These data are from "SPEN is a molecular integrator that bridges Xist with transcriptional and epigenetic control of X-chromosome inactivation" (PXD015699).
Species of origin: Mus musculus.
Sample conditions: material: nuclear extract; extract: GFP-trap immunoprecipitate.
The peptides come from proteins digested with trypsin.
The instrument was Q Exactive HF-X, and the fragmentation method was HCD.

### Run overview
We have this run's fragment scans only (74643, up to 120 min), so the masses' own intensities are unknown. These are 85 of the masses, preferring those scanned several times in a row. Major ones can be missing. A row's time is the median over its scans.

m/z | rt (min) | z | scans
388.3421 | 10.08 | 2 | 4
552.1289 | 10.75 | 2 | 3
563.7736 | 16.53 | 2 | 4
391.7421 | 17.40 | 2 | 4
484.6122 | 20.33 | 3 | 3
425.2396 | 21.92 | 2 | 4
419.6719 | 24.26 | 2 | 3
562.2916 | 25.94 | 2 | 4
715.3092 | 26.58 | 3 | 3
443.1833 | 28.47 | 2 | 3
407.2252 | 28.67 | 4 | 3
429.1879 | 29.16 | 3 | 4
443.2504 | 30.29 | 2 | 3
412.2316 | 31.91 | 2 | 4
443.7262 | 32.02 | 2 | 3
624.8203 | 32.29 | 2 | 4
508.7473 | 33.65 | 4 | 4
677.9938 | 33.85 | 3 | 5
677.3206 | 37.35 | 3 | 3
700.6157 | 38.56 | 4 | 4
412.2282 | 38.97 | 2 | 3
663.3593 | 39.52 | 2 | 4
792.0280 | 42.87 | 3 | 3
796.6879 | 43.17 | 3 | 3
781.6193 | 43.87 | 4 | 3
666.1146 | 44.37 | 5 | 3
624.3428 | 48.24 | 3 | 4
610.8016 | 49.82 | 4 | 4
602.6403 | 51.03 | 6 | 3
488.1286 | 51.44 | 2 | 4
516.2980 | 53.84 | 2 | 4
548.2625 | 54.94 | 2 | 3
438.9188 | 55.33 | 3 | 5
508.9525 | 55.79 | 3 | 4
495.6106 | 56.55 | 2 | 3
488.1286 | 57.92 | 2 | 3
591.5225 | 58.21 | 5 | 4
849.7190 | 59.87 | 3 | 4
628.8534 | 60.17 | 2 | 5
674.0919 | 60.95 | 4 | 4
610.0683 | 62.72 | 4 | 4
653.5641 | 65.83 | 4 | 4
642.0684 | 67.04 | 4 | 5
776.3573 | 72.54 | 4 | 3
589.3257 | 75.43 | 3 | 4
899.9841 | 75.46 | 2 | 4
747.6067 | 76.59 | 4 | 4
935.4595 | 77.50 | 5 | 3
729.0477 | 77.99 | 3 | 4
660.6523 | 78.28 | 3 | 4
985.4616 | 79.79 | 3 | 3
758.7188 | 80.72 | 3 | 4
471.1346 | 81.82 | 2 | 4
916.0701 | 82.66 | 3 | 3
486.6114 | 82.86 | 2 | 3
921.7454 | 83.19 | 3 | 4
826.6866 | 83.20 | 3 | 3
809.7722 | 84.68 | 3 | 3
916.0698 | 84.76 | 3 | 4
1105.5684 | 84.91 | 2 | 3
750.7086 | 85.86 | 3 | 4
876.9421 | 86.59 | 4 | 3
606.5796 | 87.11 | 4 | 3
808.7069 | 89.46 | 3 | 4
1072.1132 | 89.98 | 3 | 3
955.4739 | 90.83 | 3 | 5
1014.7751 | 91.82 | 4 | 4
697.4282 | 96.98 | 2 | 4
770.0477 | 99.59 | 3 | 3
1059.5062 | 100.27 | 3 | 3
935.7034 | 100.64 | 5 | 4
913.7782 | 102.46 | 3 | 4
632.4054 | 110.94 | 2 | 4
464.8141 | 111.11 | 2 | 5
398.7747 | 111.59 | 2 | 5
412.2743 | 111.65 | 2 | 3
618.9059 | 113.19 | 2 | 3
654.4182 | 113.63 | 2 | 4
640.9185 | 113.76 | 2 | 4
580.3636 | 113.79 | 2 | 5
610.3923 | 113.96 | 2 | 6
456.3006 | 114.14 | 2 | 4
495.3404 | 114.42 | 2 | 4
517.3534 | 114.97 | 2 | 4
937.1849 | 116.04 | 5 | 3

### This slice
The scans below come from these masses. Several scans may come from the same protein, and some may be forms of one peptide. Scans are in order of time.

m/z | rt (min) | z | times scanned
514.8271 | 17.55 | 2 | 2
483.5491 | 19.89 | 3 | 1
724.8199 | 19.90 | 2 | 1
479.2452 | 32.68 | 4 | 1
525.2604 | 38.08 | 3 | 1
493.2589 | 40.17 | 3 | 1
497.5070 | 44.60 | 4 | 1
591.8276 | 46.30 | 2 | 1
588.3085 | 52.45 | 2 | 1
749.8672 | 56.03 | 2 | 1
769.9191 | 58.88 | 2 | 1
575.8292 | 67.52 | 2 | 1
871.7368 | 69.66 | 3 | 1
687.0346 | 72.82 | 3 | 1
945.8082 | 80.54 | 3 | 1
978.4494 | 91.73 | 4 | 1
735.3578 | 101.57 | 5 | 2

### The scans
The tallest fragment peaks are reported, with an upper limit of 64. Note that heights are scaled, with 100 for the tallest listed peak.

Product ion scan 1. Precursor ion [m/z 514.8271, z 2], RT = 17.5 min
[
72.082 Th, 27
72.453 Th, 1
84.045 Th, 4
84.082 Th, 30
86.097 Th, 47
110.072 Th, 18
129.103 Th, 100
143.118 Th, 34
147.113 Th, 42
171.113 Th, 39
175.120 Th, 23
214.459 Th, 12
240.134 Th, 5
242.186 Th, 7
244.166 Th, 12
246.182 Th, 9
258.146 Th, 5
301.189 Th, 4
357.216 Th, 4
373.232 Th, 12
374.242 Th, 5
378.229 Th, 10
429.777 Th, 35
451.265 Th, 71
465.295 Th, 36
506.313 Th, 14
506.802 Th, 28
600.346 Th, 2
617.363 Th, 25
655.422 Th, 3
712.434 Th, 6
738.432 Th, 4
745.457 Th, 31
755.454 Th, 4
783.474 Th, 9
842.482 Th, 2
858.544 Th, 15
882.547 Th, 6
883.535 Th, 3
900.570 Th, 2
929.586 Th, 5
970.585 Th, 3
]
Proposed peptides:
1. VAIKDKQVK: 0.99
From: Isoform 2 of Mortality factor 4-like protein 1 (Morf4l1, P60762-2) (or a close relative)
Peak labels: [(147.113, "y1+"), (246.182, "y2+"), (374.242, "y3+"), (617.363, "y5+"), (745.457, "y6+"), (373.232, "y6++"), (858.544, "y7+"), (429.777, "y7++"), (929.586, "y8+"), (465.295, "y8++"), (171.113, "b2+"), (655.422, "b6+"), (783.474, "b7+"), (882.547, "b8+"), (129.103, "y1-H2O+"), (357.216, "y3-NH3+"), (600.346, "y5-NH3+"), (143.118, "a2+"), (506.313, "prec-NH3++"), (242.186, "internal IK"), (72.082, "V immonium"), (84.045, "Q-NH3 immonium"), (84.082, "K-NH3 immonium"), (86.097, "L/I immonium")]

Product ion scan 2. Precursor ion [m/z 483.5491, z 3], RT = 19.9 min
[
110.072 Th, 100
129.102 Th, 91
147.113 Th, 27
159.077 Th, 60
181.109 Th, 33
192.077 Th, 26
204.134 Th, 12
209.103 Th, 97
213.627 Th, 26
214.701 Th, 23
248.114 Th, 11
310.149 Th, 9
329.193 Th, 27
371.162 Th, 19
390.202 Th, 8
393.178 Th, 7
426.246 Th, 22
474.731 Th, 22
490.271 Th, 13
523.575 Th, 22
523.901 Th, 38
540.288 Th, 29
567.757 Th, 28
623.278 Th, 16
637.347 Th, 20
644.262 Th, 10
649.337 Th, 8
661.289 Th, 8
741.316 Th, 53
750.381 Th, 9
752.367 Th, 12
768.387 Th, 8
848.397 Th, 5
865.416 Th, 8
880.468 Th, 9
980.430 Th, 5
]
Proposed peptides:
1. DAQGPDDTKMNEK: 0.99
From: Sister chromatid cohesion protein PDS5 homolog B (Pds5b, Q4VA53)
Peak labels: [(147.113, "y1+"), (390.202, "y3+"), (649.337, "y5+"), (750.381, "y6+"), (865.416, "y7+"), (980.430, "y8+"), (567.757, "y10++"), (129.102, "y1-H2O+"), (848.397, "y7-NH3+"), (623.278, "y11-NH3++"), (159.077, "a2+")]

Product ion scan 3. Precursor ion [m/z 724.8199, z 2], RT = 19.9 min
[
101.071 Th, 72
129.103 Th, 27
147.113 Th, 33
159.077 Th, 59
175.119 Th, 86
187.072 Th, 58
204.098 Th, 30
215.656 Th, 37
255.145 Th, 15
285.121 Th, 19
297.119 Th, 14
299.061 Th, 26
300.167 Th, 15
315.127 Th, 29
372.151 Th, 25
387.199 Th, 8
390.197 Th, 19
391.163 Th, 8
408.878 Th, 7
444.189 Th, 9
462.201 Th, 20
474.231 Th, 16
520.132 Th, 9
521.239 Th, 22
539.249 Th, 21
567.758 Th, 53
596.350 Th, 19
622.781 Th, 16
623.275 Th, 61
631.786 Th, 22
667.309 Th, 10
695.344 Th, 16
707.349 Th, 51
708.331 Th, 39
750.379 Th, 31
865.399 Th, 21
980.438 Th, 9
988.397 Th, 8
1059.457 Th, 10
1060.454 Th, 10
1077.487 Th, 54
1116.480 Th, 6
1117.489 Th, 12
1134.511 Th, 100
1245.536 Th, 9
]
The same neutral mass as scan 2, at another charge and at about the same time. The peaks in common include that scan's y1+, y3+, y6+, y7+, y8+ and y10++.
Proposed peptides:
1. DAQGPDDTKMNEK: 0.99
From: Sister chromatid cohesion protein PDS5 homolog B (Pds5b, Q4VA53)
Peak labels: [(147.113, "y1+"), (390.197, "y3+"), (521.239, "y4+"), (750.379, "y6+"), (865.399, "y7+"), (980.438, "y8+"), (1077.487, "y9+"), (539.249, "y9++"), (1134.511, "y10+"), (567.758, "y10++"), (631.786, "y11++"), (667.309, "y12++"), (187.072, "b2+"), (315.127, "b3+"), (372.151, "b4+"), (129.103, "y1-H2O+"), (1060.454, "y9-NH3+"), (1117.489, "y10-NH3+"), (1245.536, "y11-NH3+"), (622.781, "y11-H2O++"), (623.275, "y11-NH3++"), (297.119, "b3-H2O+"), (159.077, "a2+"), (101.071, "Q immonium")]

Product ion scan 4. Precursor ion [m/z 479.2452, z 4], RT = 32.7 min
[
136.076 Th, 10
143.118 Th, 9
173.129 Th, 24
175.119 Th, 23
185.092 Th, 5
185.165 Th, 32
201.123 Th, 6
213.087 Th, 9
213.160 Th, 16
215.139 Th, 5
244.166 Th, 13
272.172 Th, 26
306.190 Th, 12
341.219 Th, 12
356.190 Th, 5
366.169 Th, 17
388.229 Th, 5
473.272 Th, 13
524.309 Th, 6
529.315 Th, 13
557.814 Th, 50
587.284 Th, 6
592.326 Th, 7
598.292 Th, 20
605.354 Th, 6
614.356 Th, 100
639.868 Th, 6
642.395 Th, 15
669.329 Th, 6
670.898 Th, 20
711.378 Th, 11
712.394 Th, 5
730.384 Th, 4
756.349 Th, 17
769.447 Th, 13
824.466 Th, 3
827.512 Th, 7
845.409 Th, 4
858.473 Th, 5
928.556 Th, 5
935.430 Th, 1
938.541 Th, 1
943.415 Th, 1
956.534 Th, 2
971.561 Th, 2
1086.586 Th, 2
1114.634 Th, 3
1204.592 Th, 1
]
Proposed peptides:
1. SDKREDPDLSELEKPR: 0.99
From: Sister chromatid cohesion protein PDS5 homolog B (Pds5b, Q4VA53)
Peak labels: [(175.119, "y1+"), (272.172, "y2+"), (529.315, "y4+"), (642.395, "y5+"), (858.473, "y7+"), (971.561, "y8+"), (1086.586, "y9+"), (592.326, "y10++"), (366.169, "b6++"), (943.415, "b8+"), (598.292, "b5-H2O+")]

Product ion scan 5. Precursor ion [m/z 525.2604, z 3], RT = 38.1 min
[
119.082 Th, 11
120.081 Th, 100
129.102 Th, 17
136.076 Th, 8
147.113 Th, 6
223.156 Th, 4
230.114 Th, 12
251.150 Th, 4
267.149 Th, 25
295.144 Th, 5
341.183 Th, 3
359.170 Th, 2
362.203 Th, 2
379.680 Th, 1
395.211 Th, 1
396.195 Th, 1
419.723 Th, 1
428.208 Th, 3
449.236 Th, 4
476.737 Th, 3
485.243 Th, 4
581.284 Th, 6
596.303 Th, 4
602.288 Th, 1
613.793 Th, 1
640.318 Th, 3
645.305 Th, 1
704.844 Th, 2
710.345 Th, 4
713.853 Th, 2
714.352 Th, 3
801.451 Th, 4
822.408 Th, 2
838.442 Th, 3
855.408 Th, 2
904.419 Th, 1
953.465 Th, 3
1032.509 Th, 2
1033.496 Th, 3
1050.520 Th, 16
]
Proposed peptides:
1. FFTQPDKNFSNTK: 0.99
From: Sister chromatid cohesion protein PDS5 homolog B (Pds5b, Q4VA53)
Peak labels: [(147.113, "y1+"), (362.203, "y3+"), (449.236, "y4+"), (596.303, "y5+"), (710.345, "y6+"), (838.442, "y7+"), (419.723, "y7++"), (953.465, "y8+"), (1050.520, "y9+"), (640.318, "y11++"), (713.853, "y12++"), (295.144, "b2+"), (396.195, "b3+"), (129.102, "y1-H2O+"), (1032.509, "y9-H2O+"), (1033.496, "y9-NH3+"), (581.284, "y10-NH3++"), (704.844, "y12-H2O++"), (267.149, "a2+"), (230.114, "internal TQ"), (341.183, "internal PDK"), (120.081, "F immonium"), (714.352, "y12++ M+1")]

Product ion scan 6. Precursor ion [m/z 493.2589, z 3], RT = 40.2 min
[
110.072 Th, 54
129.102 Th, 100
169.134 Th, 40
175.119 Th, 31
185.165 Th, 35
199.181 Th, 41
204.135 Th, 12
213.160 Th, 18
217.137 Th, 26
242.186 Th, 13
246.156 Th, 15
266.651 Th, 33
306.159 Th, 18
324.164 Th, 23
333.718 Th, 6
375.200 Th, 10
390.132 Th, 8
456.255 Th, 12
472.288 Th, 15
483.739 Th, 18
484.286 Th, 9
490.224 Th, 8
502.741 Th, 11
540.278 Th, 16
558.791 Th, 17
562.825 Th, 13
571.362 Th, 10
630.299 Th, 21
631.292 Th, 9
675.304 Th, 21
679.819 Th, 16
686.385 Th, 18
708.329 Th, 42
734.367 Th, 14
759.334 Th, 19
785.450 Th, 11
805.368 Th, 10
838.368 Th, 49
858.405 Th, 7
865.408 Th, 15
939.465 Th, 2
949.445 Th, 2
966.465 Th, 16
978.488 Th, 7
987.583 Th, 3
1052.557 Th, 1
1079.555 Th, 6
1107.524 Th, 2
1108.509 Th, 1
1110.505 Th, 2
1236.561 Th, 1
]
Proposed peptides:
1. ADVILKYNADEAR: 0.99
From: Eukaryotic translation initiation factor 1A, X-chromosomal (Eif1ax, Q8BMJ3) (or a close relative)
Peak labels: [(175.119, "y1+"), (246.156, "y2+"), (375.200, "y3+"), (490.224, "y4+"), (675.304, "y6+"), (838.368, "y7+"), (966.465, "y8+"), (483.739, "y8++"), (1079.555, "y9+"), (540.278, "y9++"), (949.445, "y8-NH3+"), (785.450, "b7-H2O+")]

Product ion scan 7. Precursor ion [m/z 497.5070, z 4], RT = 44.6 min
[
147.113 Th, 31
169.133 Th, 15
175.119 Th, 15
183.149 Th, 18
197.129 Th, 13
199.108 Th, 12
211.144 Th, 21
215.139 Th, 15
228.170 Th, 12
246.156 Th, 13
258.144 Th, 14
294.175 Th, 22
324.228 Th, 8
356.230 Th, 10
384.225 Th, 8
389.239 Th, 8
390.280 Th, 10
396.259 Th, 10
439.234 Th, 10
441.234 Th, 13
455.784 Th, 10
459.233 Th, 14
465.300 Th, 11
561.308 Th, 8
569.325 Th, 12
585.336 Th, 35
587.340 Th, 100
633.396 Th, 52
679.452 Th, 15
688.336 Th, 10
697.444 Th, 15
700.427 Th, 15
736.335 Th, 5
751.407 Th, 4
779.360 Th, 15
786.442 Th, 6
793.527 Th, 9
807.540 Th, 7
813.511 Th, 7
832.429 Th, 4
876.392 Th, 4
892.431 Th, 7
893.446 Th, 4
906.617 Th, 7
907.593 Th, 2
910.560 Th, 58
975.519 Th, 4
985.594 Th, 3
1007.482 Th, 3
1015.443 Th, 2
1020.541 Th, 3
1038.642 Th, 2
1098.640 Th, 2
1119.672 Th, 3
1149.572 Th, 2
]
Proposed peptides:
1. KAPVTDPEEKLGMDDLTK: 0.90
From: Sister chromatid cohesion protein PDS5 homolog B (Pds5b, Q4VA53)
Peak labels: [(147.113, "y1+"), (779.360, "y7+"), (892.431, "y8+"), (1020.541, "y9+"), (1149.572, "y10+"), (688.336, "y12++"), (459.233, "y12+++"), (396.259, "b4+")]
Probable co-eluting peptide: VKGGLKPLIPTLEK (3+, m/z 498.32): b2+ 228.170, y3+ 389.239, y5+ 587.340, y6+ 700.427, b8+ 793.527, y7+ 813.511, b9+ 906.617, y8+ 910.560

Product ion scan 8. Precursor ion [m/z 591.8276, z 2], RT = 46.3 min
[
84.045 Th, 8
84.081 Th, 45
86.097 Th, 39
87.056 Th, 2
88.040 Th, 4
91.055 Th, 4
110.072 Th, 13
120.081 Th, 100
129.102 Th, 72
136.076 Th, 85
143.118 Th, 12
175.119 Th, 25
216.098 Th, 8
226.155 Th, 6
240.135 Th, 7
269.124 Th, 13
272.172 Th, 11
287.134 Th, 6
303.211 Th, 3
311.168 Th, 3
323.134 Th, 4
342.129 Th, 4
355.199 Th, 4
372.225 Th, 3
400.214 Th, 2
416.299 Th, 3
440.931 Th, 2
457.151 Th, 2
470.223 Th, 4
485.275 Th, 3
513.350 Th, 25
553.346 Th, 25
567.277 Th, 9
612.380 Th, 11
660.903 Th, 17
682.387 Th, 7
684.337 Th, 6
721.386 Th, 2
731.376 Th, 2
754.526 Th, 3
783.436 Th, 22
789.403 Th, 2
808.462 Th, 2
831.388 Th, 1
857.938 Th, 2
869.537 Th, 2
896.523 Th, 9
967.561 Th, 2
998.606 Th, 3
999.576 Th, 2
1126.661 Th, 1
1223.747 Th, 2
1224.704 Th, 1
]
Proposed peptides:
1. GASALTEPLAPR: 0.99
From: HSPB1-associated protein 1 (Hspbap1, Q8BK58)
Peak labels: [(175.119, "y1+"), (272.172, "y2+"), (553.346, "y5+"), (682.387, "y6+"), (783.436, "y7+"), (896.523, "y8+"), (967.561, "y9+"), (216.098, "b3+"), (287.134, "b4+"), (269.124, "b4-H2O+"), (84.045, "E-H2O immonium"), (86.097, "L/I immonium")]

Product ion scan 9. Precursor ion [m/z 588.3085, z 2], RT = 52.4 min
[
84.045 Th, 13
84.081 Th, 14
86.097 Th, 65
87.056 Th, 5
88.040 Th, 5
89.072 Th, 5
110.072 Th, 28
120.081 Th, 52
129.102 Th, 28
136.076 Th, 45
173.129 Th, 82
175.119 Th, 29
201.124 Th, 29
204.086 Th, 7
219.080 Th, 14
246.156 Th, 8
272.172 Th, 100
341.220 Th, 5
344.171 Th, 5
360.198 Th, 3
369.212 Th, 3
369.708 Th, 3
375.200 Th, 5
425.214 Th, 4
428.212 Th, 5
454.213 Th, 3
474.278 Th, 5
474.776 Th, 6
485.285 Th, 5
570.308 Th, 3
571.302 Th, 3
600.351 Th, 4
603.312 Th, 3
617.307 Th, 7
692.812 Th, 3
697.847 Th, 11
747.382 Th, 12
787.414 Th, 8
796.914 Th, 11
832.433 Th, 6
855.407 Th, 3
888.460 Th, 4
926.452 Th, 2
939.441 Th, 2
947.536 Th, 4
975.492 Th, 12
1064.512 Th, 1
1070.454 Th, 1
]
Proposed peptides:
1. SISTGLMVDPR: 0.99
From: WD repeat-containing protein 75 (Wdr75, Q3U821)
Peak labels: [(175.119, "y1+"), (272.172, "y2+"), (617.307, "y5+"), (787.414, "y7+"), (888.460, "y8+"), (975.492, "y9+"), (201.124, "b2+"), (428.212, "b5-H2O+"), (173.129, "a2+"), (86.097, "L/I immonium"), (88.040, "D immonium")]

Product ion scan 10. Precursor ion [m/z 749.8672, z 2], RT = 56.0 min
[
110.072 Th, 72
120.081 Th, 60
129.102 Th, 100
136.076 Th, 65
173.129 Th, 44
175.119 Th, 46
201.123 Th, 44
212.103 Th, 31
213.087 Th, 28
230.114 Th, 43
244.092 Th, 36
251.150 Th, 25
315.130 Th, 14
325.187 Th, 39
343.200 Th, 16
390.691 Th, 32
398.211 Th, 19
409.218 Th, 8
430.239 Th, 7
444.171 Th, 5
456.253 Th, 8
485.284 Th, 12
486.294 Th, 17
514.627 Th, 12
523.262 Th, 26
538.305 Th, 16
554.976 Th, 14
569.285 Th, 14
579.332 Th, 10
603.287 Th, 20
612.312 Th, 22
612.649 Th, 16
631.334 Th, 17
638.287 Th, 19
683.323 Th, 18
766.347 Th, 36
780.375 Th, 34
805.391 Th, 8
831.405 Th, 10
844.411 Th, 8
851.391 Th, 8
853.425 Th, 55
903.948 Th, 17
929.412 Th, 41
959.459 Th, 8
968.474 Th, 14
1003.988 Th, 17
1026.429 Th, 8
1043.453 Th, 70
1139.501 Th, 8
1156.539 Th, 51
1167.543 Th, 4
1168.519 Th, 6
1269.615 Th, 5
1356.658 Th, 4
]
Proposed peptides:
1. AASILNYQDNSFR: 0.99
From: Krueppel-like factor 10 (Klf10, O89091)
Peak labels: [(175.119, "y1+"), (409.218, "y3+"), (523.262, "y4+"), (638.287, "y5+"), (766.347, "y6+"), (929.412, "y7+"), (1043.453, "y8+"), (1156.539, "y9+"), (1269.615, "y10+"), (1356.658, "y11+"), (230.114, "b3+"), (343.200, "b4+"), (1026.429, "y8-NH3+"), (212.103, "b3-H2O+"), (325.187, "b4-H2O+"), (173.129, "internal SI-CO"), (201.123, "internal SI"), (244.092, "internal QD"), (120.081, "F immonium"), (136.076, "Y immonium")]

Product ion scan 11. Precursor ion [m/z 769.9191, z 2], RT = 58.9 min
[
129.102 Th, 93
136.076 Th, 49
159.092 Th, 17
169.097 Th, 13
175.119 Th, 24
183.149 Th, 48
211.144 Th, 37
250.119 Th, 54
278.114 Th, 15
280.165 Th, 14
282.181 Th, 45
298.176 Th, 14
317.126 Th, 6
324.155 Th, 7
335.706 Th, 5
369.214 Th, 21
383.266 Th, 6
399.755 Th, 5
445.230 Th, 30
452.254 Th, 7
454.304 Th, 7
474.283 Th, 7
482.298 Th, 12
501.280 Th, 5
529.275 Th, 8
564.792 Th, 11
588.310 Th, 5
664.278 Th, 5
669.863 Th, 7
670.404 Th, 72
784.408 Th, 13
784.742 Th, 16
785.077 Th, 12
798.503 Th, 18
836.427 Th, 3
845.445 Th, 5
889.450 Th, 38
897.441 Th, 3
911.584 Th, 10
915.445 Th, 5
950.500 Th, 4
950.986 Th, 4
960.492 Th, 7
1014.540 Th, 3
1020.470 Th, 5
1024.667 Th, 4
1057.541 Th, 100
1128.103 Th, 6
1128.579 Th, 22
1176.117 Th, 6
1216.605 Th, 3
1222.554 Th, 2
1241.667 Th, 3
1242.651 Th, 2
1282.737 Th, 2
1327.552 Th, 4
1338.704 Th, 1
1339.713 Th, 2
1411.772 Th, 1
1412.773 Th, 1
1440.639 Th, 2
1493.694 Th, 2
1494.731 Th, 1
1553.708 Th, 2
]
Proposed peptides:
1. LSPIAPAPGFSPSAAR: 0.99
From: Krueppel-like factor 10 (Klf10, O89091)
Peak labels: [(175.119, "y1+"), (501.280, "y5+"), (588.310, "y6+"), (889.450, "y9+"), (445.230, "y9++"), (960.492, "y10+"), (1057.541, "y11+"), (529.275, "y11++"), (1128.579, "y12+"), (564.792, "y12++"), (1241.667, "y13+"), (669.863, "y14++"), (298.176, "b3+"), (482.298, "b5+"), (280.165, "b3-H2O+"), (454.304, "a5+"), (282.181, "internal PIA"), (369.214, "internal SPIA")]

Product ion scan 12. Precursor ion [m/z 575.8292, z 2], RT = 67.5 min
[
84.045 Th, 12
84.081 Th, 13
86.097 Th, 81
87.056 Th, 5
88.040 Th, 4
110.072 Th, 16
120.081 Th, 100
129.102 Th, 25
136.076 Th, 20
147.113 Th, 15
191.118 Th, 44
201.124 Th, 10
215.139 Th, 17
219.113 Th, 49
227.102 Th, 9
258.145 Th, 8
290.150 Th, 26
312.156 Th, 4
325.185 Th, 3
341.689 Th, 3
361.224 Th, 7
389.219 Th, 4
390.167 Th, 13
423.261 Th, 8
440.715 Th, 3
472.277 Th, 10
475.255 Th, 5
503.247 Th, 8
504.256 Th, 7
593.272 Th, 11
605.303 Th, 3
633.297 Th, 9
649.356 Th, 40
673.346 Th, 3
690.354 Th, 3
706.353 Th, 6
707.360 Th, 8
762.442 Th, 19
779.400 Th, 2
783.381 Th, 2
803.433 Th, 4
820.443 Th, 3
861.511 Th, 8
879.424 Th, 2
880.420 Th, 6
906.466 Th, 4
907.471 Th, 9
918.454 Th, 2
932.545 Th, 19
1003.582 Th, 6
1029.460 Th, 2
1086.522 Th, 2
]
Proposed peptides:
1. FAAVLPEYLK: 0.99
From: Condensin-2 complex subunit G2 (Ncapg2, Q6DFV1)
Peak labels: [(147.113, "y1+"), (423.261, "y3+"), (649.356, "y5+"), (325.185, "y5++"), (762.442, "y6+"), (861.511, "y7+"), (932.545, "y8+"), (1003.582, "y9+"), (219.113, "b2+"), (290.150, "b3+"), (389.219, "b4+"), (129.102, "y1-H2O+"), (191.118, "a2+"), (361.224, "a4+"), (227.102, "internal PE"), (390.167, "internal PEY"), (84.045, "E-H2O immonium"), (84.081, "K-NH3 immonium"), (86.097, "L/I immonium"), (120.081, "F immonium"), (136.076, "Y immonium")]

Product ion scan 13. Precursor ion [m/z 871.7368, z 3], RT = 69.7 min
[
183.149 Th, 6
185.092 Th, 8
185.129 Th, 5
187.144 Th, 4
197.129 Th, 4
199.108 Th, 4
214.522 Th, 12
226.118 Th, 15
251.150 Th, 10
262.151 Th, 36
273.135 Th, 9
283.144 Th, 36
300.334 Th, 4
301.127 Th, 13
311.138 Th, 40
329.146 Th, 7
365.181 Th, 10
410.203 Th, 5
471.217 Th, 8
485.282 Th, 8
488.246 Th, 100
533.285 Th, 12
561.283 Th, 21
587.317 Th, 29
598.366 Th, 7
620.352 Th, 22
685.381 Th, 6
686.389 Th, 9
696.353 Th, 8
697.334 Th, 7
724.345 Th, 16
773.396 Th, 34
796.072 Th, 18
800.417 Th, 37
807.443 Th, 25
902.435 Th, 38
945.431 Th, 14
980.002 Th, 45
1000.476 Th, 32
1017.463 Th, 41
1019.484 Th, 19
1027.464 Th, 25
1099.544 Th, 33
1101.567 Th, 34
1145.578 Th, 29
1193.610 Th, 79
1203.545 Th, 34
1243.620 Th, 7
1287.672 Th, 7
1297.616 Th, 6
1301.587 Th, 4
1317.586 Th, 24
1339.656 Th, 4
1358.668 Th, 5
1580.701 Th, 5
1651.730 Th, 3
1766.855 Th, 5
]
Proposed peptides:
1. YFIHYSGWNKNWDEWVPESR: 0.99
From: Isoform 2 of Mortality factor 4-like protein 1 (Morf4l1, P60762-2) (or a close relative)
Peak labels: [(262.151, "y2+"), (488.246, "y4+"), (587.317, "y5+"), (773.396, "y6+"), (902.435, "y7+"), (1017.463, "y8+"), (1203.545, "y9+"), (1317.586, "y10+"), (945.431, "y15++"), (311.138, "b2+"), (561.283, "b4+"), (724.345, "b5+"), (471.217, "y4-NH3+"), (283.144, "a2+"), (533.285, "a4+"), (696.353, "a5+"), (197.129, "internal VP"), (251.150, "internal IH"), (273.135, "internal HY-CO"), (301.127, "internal HY")]

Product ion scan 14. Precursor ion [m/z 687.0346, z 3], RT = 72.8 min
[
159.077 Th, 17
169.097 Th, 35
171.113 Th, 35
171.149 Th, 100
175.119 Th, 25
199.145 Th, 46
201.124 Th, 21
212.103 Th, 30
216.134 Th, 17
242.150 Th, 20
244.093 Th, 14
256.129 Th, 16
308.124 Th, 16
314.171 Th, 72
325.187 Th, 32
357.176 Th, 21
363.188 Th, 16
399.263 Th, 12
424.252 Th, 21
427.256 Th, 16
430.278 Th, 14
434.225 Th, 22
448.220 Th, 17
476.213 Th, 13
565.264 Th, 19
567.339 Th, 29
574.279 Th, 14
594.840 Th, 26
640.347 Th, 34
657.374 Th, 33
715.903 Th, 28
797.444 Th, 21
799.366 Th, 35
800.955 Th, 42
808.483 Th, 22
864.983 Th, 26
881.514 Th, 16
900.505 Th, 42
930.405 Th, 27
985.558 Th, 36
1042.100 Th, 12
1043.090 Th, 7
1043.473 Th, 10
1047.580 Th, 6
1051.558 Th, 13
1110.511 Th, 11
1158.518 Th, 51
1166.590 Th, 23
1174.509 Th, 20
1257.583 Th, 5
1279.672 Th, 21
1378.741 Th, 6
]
Proposed peptides:
1. LGADPNLVLDDGAAAVHLAAR: 0.99
From: Ankyrin repeat and LEM domain-containing protein 1 (Ankle1, A8VU90)
Peak labels: [(175.119, "y1+"), (430.278, "y4+"), (567.339, "y5+"), (808.483, "y8+"), (1051.558, "y11+"), (1166.590, "y12+"), (1279.672, "y13+"), (640.347, "y13++"), (1378.741, "y14+"), (171.113, "b2+"), (242.150, "b3+"), (357.176, "b4+"), (325.187, "y6-NH3++"), (244.093, "internal GAD")]
Probable co-eluting peptide: VVDLM(+15.99)AYMASKE (2+, m/z 686.83): b2+ 199.145, b3+ 314.171, y3+ 363.188, b4+ 427.256, y4+ 434.225, y5+ 565.264, y7+ 799.366, y10+ 1174.509

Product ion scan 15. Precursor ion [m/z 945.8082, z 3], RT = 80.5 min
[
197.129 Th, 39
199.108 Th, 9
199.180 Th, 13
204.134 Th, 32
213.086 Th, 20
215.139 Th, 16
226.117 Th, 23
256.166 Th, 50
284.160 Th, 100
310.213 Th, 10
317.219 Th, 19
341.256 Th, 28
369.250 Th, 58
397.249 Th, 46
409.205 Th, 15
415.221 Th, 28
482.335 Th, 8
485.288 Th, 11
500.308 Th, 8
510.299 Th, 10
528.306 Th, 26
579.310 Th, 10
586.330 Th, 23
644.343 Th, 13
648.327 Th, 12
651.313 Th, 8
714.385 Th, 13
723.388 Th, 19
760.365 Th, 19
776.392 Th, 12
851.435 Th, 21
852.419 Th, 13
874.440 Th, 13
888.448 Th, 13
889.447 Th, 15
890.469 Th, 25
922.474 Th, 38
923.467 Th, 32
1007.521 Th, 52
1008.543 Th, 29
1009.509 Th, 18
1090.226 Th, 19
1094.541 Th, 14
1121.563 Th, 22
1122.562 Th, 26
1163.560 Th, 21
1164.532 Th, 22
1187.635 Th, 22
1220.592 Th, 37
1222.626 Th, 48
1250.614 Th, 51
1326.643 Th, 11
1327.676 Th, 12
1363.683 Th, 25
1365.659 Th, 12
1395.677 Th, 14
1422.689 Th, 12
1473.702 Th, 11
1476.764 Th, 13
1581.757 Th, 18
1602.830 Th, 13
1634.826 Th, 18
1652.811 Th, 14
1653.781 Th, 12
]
Proposed peptides:
1. SPVIIDNTNTQAWEMKPYVEMAIGK: 0.90
From: NEDD4-binding protein 2-like 2 (N4bp2l2, Q8JZS6)
Peak labels: [(204.134, "y2+"), (317.219, "y3+"), (648.327, "y6+"), (1007.521, "y9+"), (1395.677, "y12+"), (1581.757, "y13+"), (1652.811, "y14+"), (1163.560, "y20++"), (284.160, "b3+"), (397.249, "b4+"), (1094.541, "b19++"), (1634.826, "y14-H2O+"), (1365.659, "y24-H2O++"), (1422.689, "b13-H2O+"), (256.166, "a3+"), (369.250, "a4+"), (310.213, "internal PVI")]

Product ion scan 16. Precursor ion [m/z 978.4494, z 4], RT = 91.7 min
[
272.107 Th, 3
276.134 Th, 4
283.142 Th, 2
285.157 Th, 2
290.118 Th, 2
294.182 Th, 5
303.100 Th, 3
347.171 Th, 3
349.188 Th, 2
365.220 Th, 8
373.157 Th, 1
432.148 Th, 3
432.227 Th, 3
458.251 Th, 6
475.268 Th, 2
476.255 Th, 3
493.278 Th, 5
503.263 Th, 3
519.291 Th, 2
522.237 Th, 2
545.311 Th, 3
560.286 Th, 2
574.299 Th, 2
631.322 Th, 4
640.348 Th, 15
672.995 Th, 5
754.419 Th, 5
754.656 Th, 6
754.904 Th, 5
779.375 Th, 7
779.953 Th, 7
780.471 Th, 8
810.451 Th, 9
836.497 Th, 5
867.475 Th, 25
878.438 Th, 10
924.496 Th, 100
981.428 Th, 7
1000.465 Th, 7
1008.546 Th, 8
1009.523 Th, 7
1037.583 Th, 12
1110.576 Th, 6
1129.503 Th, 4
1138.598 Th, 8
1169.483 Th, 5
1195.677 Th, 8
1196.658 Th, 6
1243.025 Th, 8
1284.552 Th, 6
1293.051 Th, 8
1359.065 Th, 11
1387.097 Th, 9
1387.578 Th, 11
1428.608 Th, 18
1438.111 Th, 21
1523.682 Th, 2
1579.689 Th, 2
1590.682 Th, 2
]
Proposed peptides:
1. (+42.01)-MEEYAREPCPWRIVDDCGGAFTM(+15.99)GTIGGGIFQAFK: 0.85
From: Mitochondrial import inner membrane translocase subunit Tim17-A (Timm17a, Q9Z0V8)
Peak labels: [(294.182, "y2+"), (365.220, "y3+"), (493.278, "y4+"), (640.348, "y5+"), (810.451, "y7+"), (867.475, "y8+"), (924.496, "y9+"), (1037.583, "y10+"), (519.291, "y10++"), (303.100, "b2+"), (432.148, "b3+"), (1590.682, "b12+"), (1387.097, "b24++"), (1579.689, "b29++"), (475.268, "y4-H2O+"), (476.255, "y4-NH3+"), (1428.608, "b25-H2O++"), (276.134, "internal FQ"), (285.157, "internal IGGG"), (347.171, "internal FQA")]

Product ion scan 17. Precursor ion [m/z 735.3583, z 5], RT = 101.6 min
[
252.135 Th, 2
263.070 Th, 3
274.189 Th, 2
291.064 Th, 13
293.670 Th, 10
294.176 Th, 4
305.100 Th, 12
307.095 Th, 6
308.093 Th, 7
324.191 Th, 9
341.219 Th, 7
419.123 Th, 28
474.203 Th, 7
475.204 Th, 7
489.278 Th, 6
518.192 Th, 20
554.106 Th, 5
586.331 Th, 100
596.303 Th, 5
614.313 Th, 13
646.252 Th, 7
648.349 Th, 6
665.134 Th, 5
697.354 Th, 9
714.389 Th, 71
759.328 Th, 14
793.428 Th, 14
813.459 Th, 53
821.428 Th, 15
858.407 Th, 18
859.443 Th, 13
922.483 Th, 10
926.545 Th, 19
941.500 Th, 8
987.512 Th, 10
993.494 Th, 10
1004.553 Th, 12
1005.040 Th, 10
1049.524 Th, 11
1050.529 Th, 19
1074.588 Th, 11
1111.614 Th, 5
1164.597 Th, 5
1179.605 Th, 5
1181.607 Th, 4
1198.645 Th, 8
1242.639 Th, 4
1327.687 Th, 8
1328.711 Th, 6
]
Proposed peptides: none found

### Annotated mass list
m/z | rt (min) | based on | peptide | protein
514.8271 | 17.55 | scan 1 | VAIKDKQVK | Morf4l1 (or a close relative)
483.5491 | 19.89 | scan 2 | DAQGPDDTKMNEK | Pds5b
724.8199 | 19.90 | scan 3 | DAQGPDDTKMNEK | Pds5b
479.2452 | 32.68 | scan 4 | SDKREDPDLSELEKPR | Pds5b
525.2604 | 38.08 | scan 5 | FFTQPDKNFSNTK | Pds5b
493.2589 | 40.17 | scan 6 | ADVILKYNADEAR | Eif1ax (or a close relative)
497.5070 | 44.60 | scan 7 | KAPVTDPEEKLGMDDLTK | Pds5b
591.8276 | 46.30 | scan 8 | GASALTEPLAPR | Hspbap1
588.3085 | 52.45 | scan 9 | SISTGLMVDPR | Wdr75
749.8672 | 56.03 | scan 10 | AASILNYQDNSFR | Klf10
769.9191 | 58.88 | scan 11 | LSPIAPAPGFSPSAAR | Klf10
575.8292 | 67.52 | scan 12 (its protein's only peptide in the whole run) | FAAVLPEYLK | Ncapg2 (rests on one peptide)
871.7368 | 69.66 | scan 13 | YFIHYSGWNKNWDEWVPESR | Morf4l1 (or a close relative)
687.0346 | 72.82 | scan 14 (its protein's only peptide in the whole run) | LGADPNLVLDDGAAAVHLAAR | Ankle1 (rests on one peptide)
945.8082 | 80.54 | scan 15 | SPVIIDNTNTQAWEMKPYVEMAIGK | N4bp2l2
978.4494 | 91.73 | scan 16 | (+42.01)-MEEYAREPCPWRIVDDCGGAFTM(+15.99)GTIGGGIFQAFK | Timm17a
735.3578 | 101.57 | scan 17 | not assigned | -

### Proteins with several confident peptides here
- Scans 1 and 13: 2 peptides of Isoform 2 of Mortality factor 4-like protein 1 (Morf4l1, P60762-2). These scans cover residues 33-61 of its 323 residues. Each could also come from a close relative.
- Scans 2, 3, 4, 5 and 7: 4 peptides of Sister chromatid cohesion protein PDS5 homolog B (Pds5b, Q4VA53). These scans cover residues 1052-1064, 1097-1109, 1198-1213 and 1217-1234 of its 1446 residues.
- Scans 10 and 11: 2 peptides of Krueppel-like factor 10 (Klf10, O89091). These scans cover residues 173-185 and 340-355 of its 479 residues.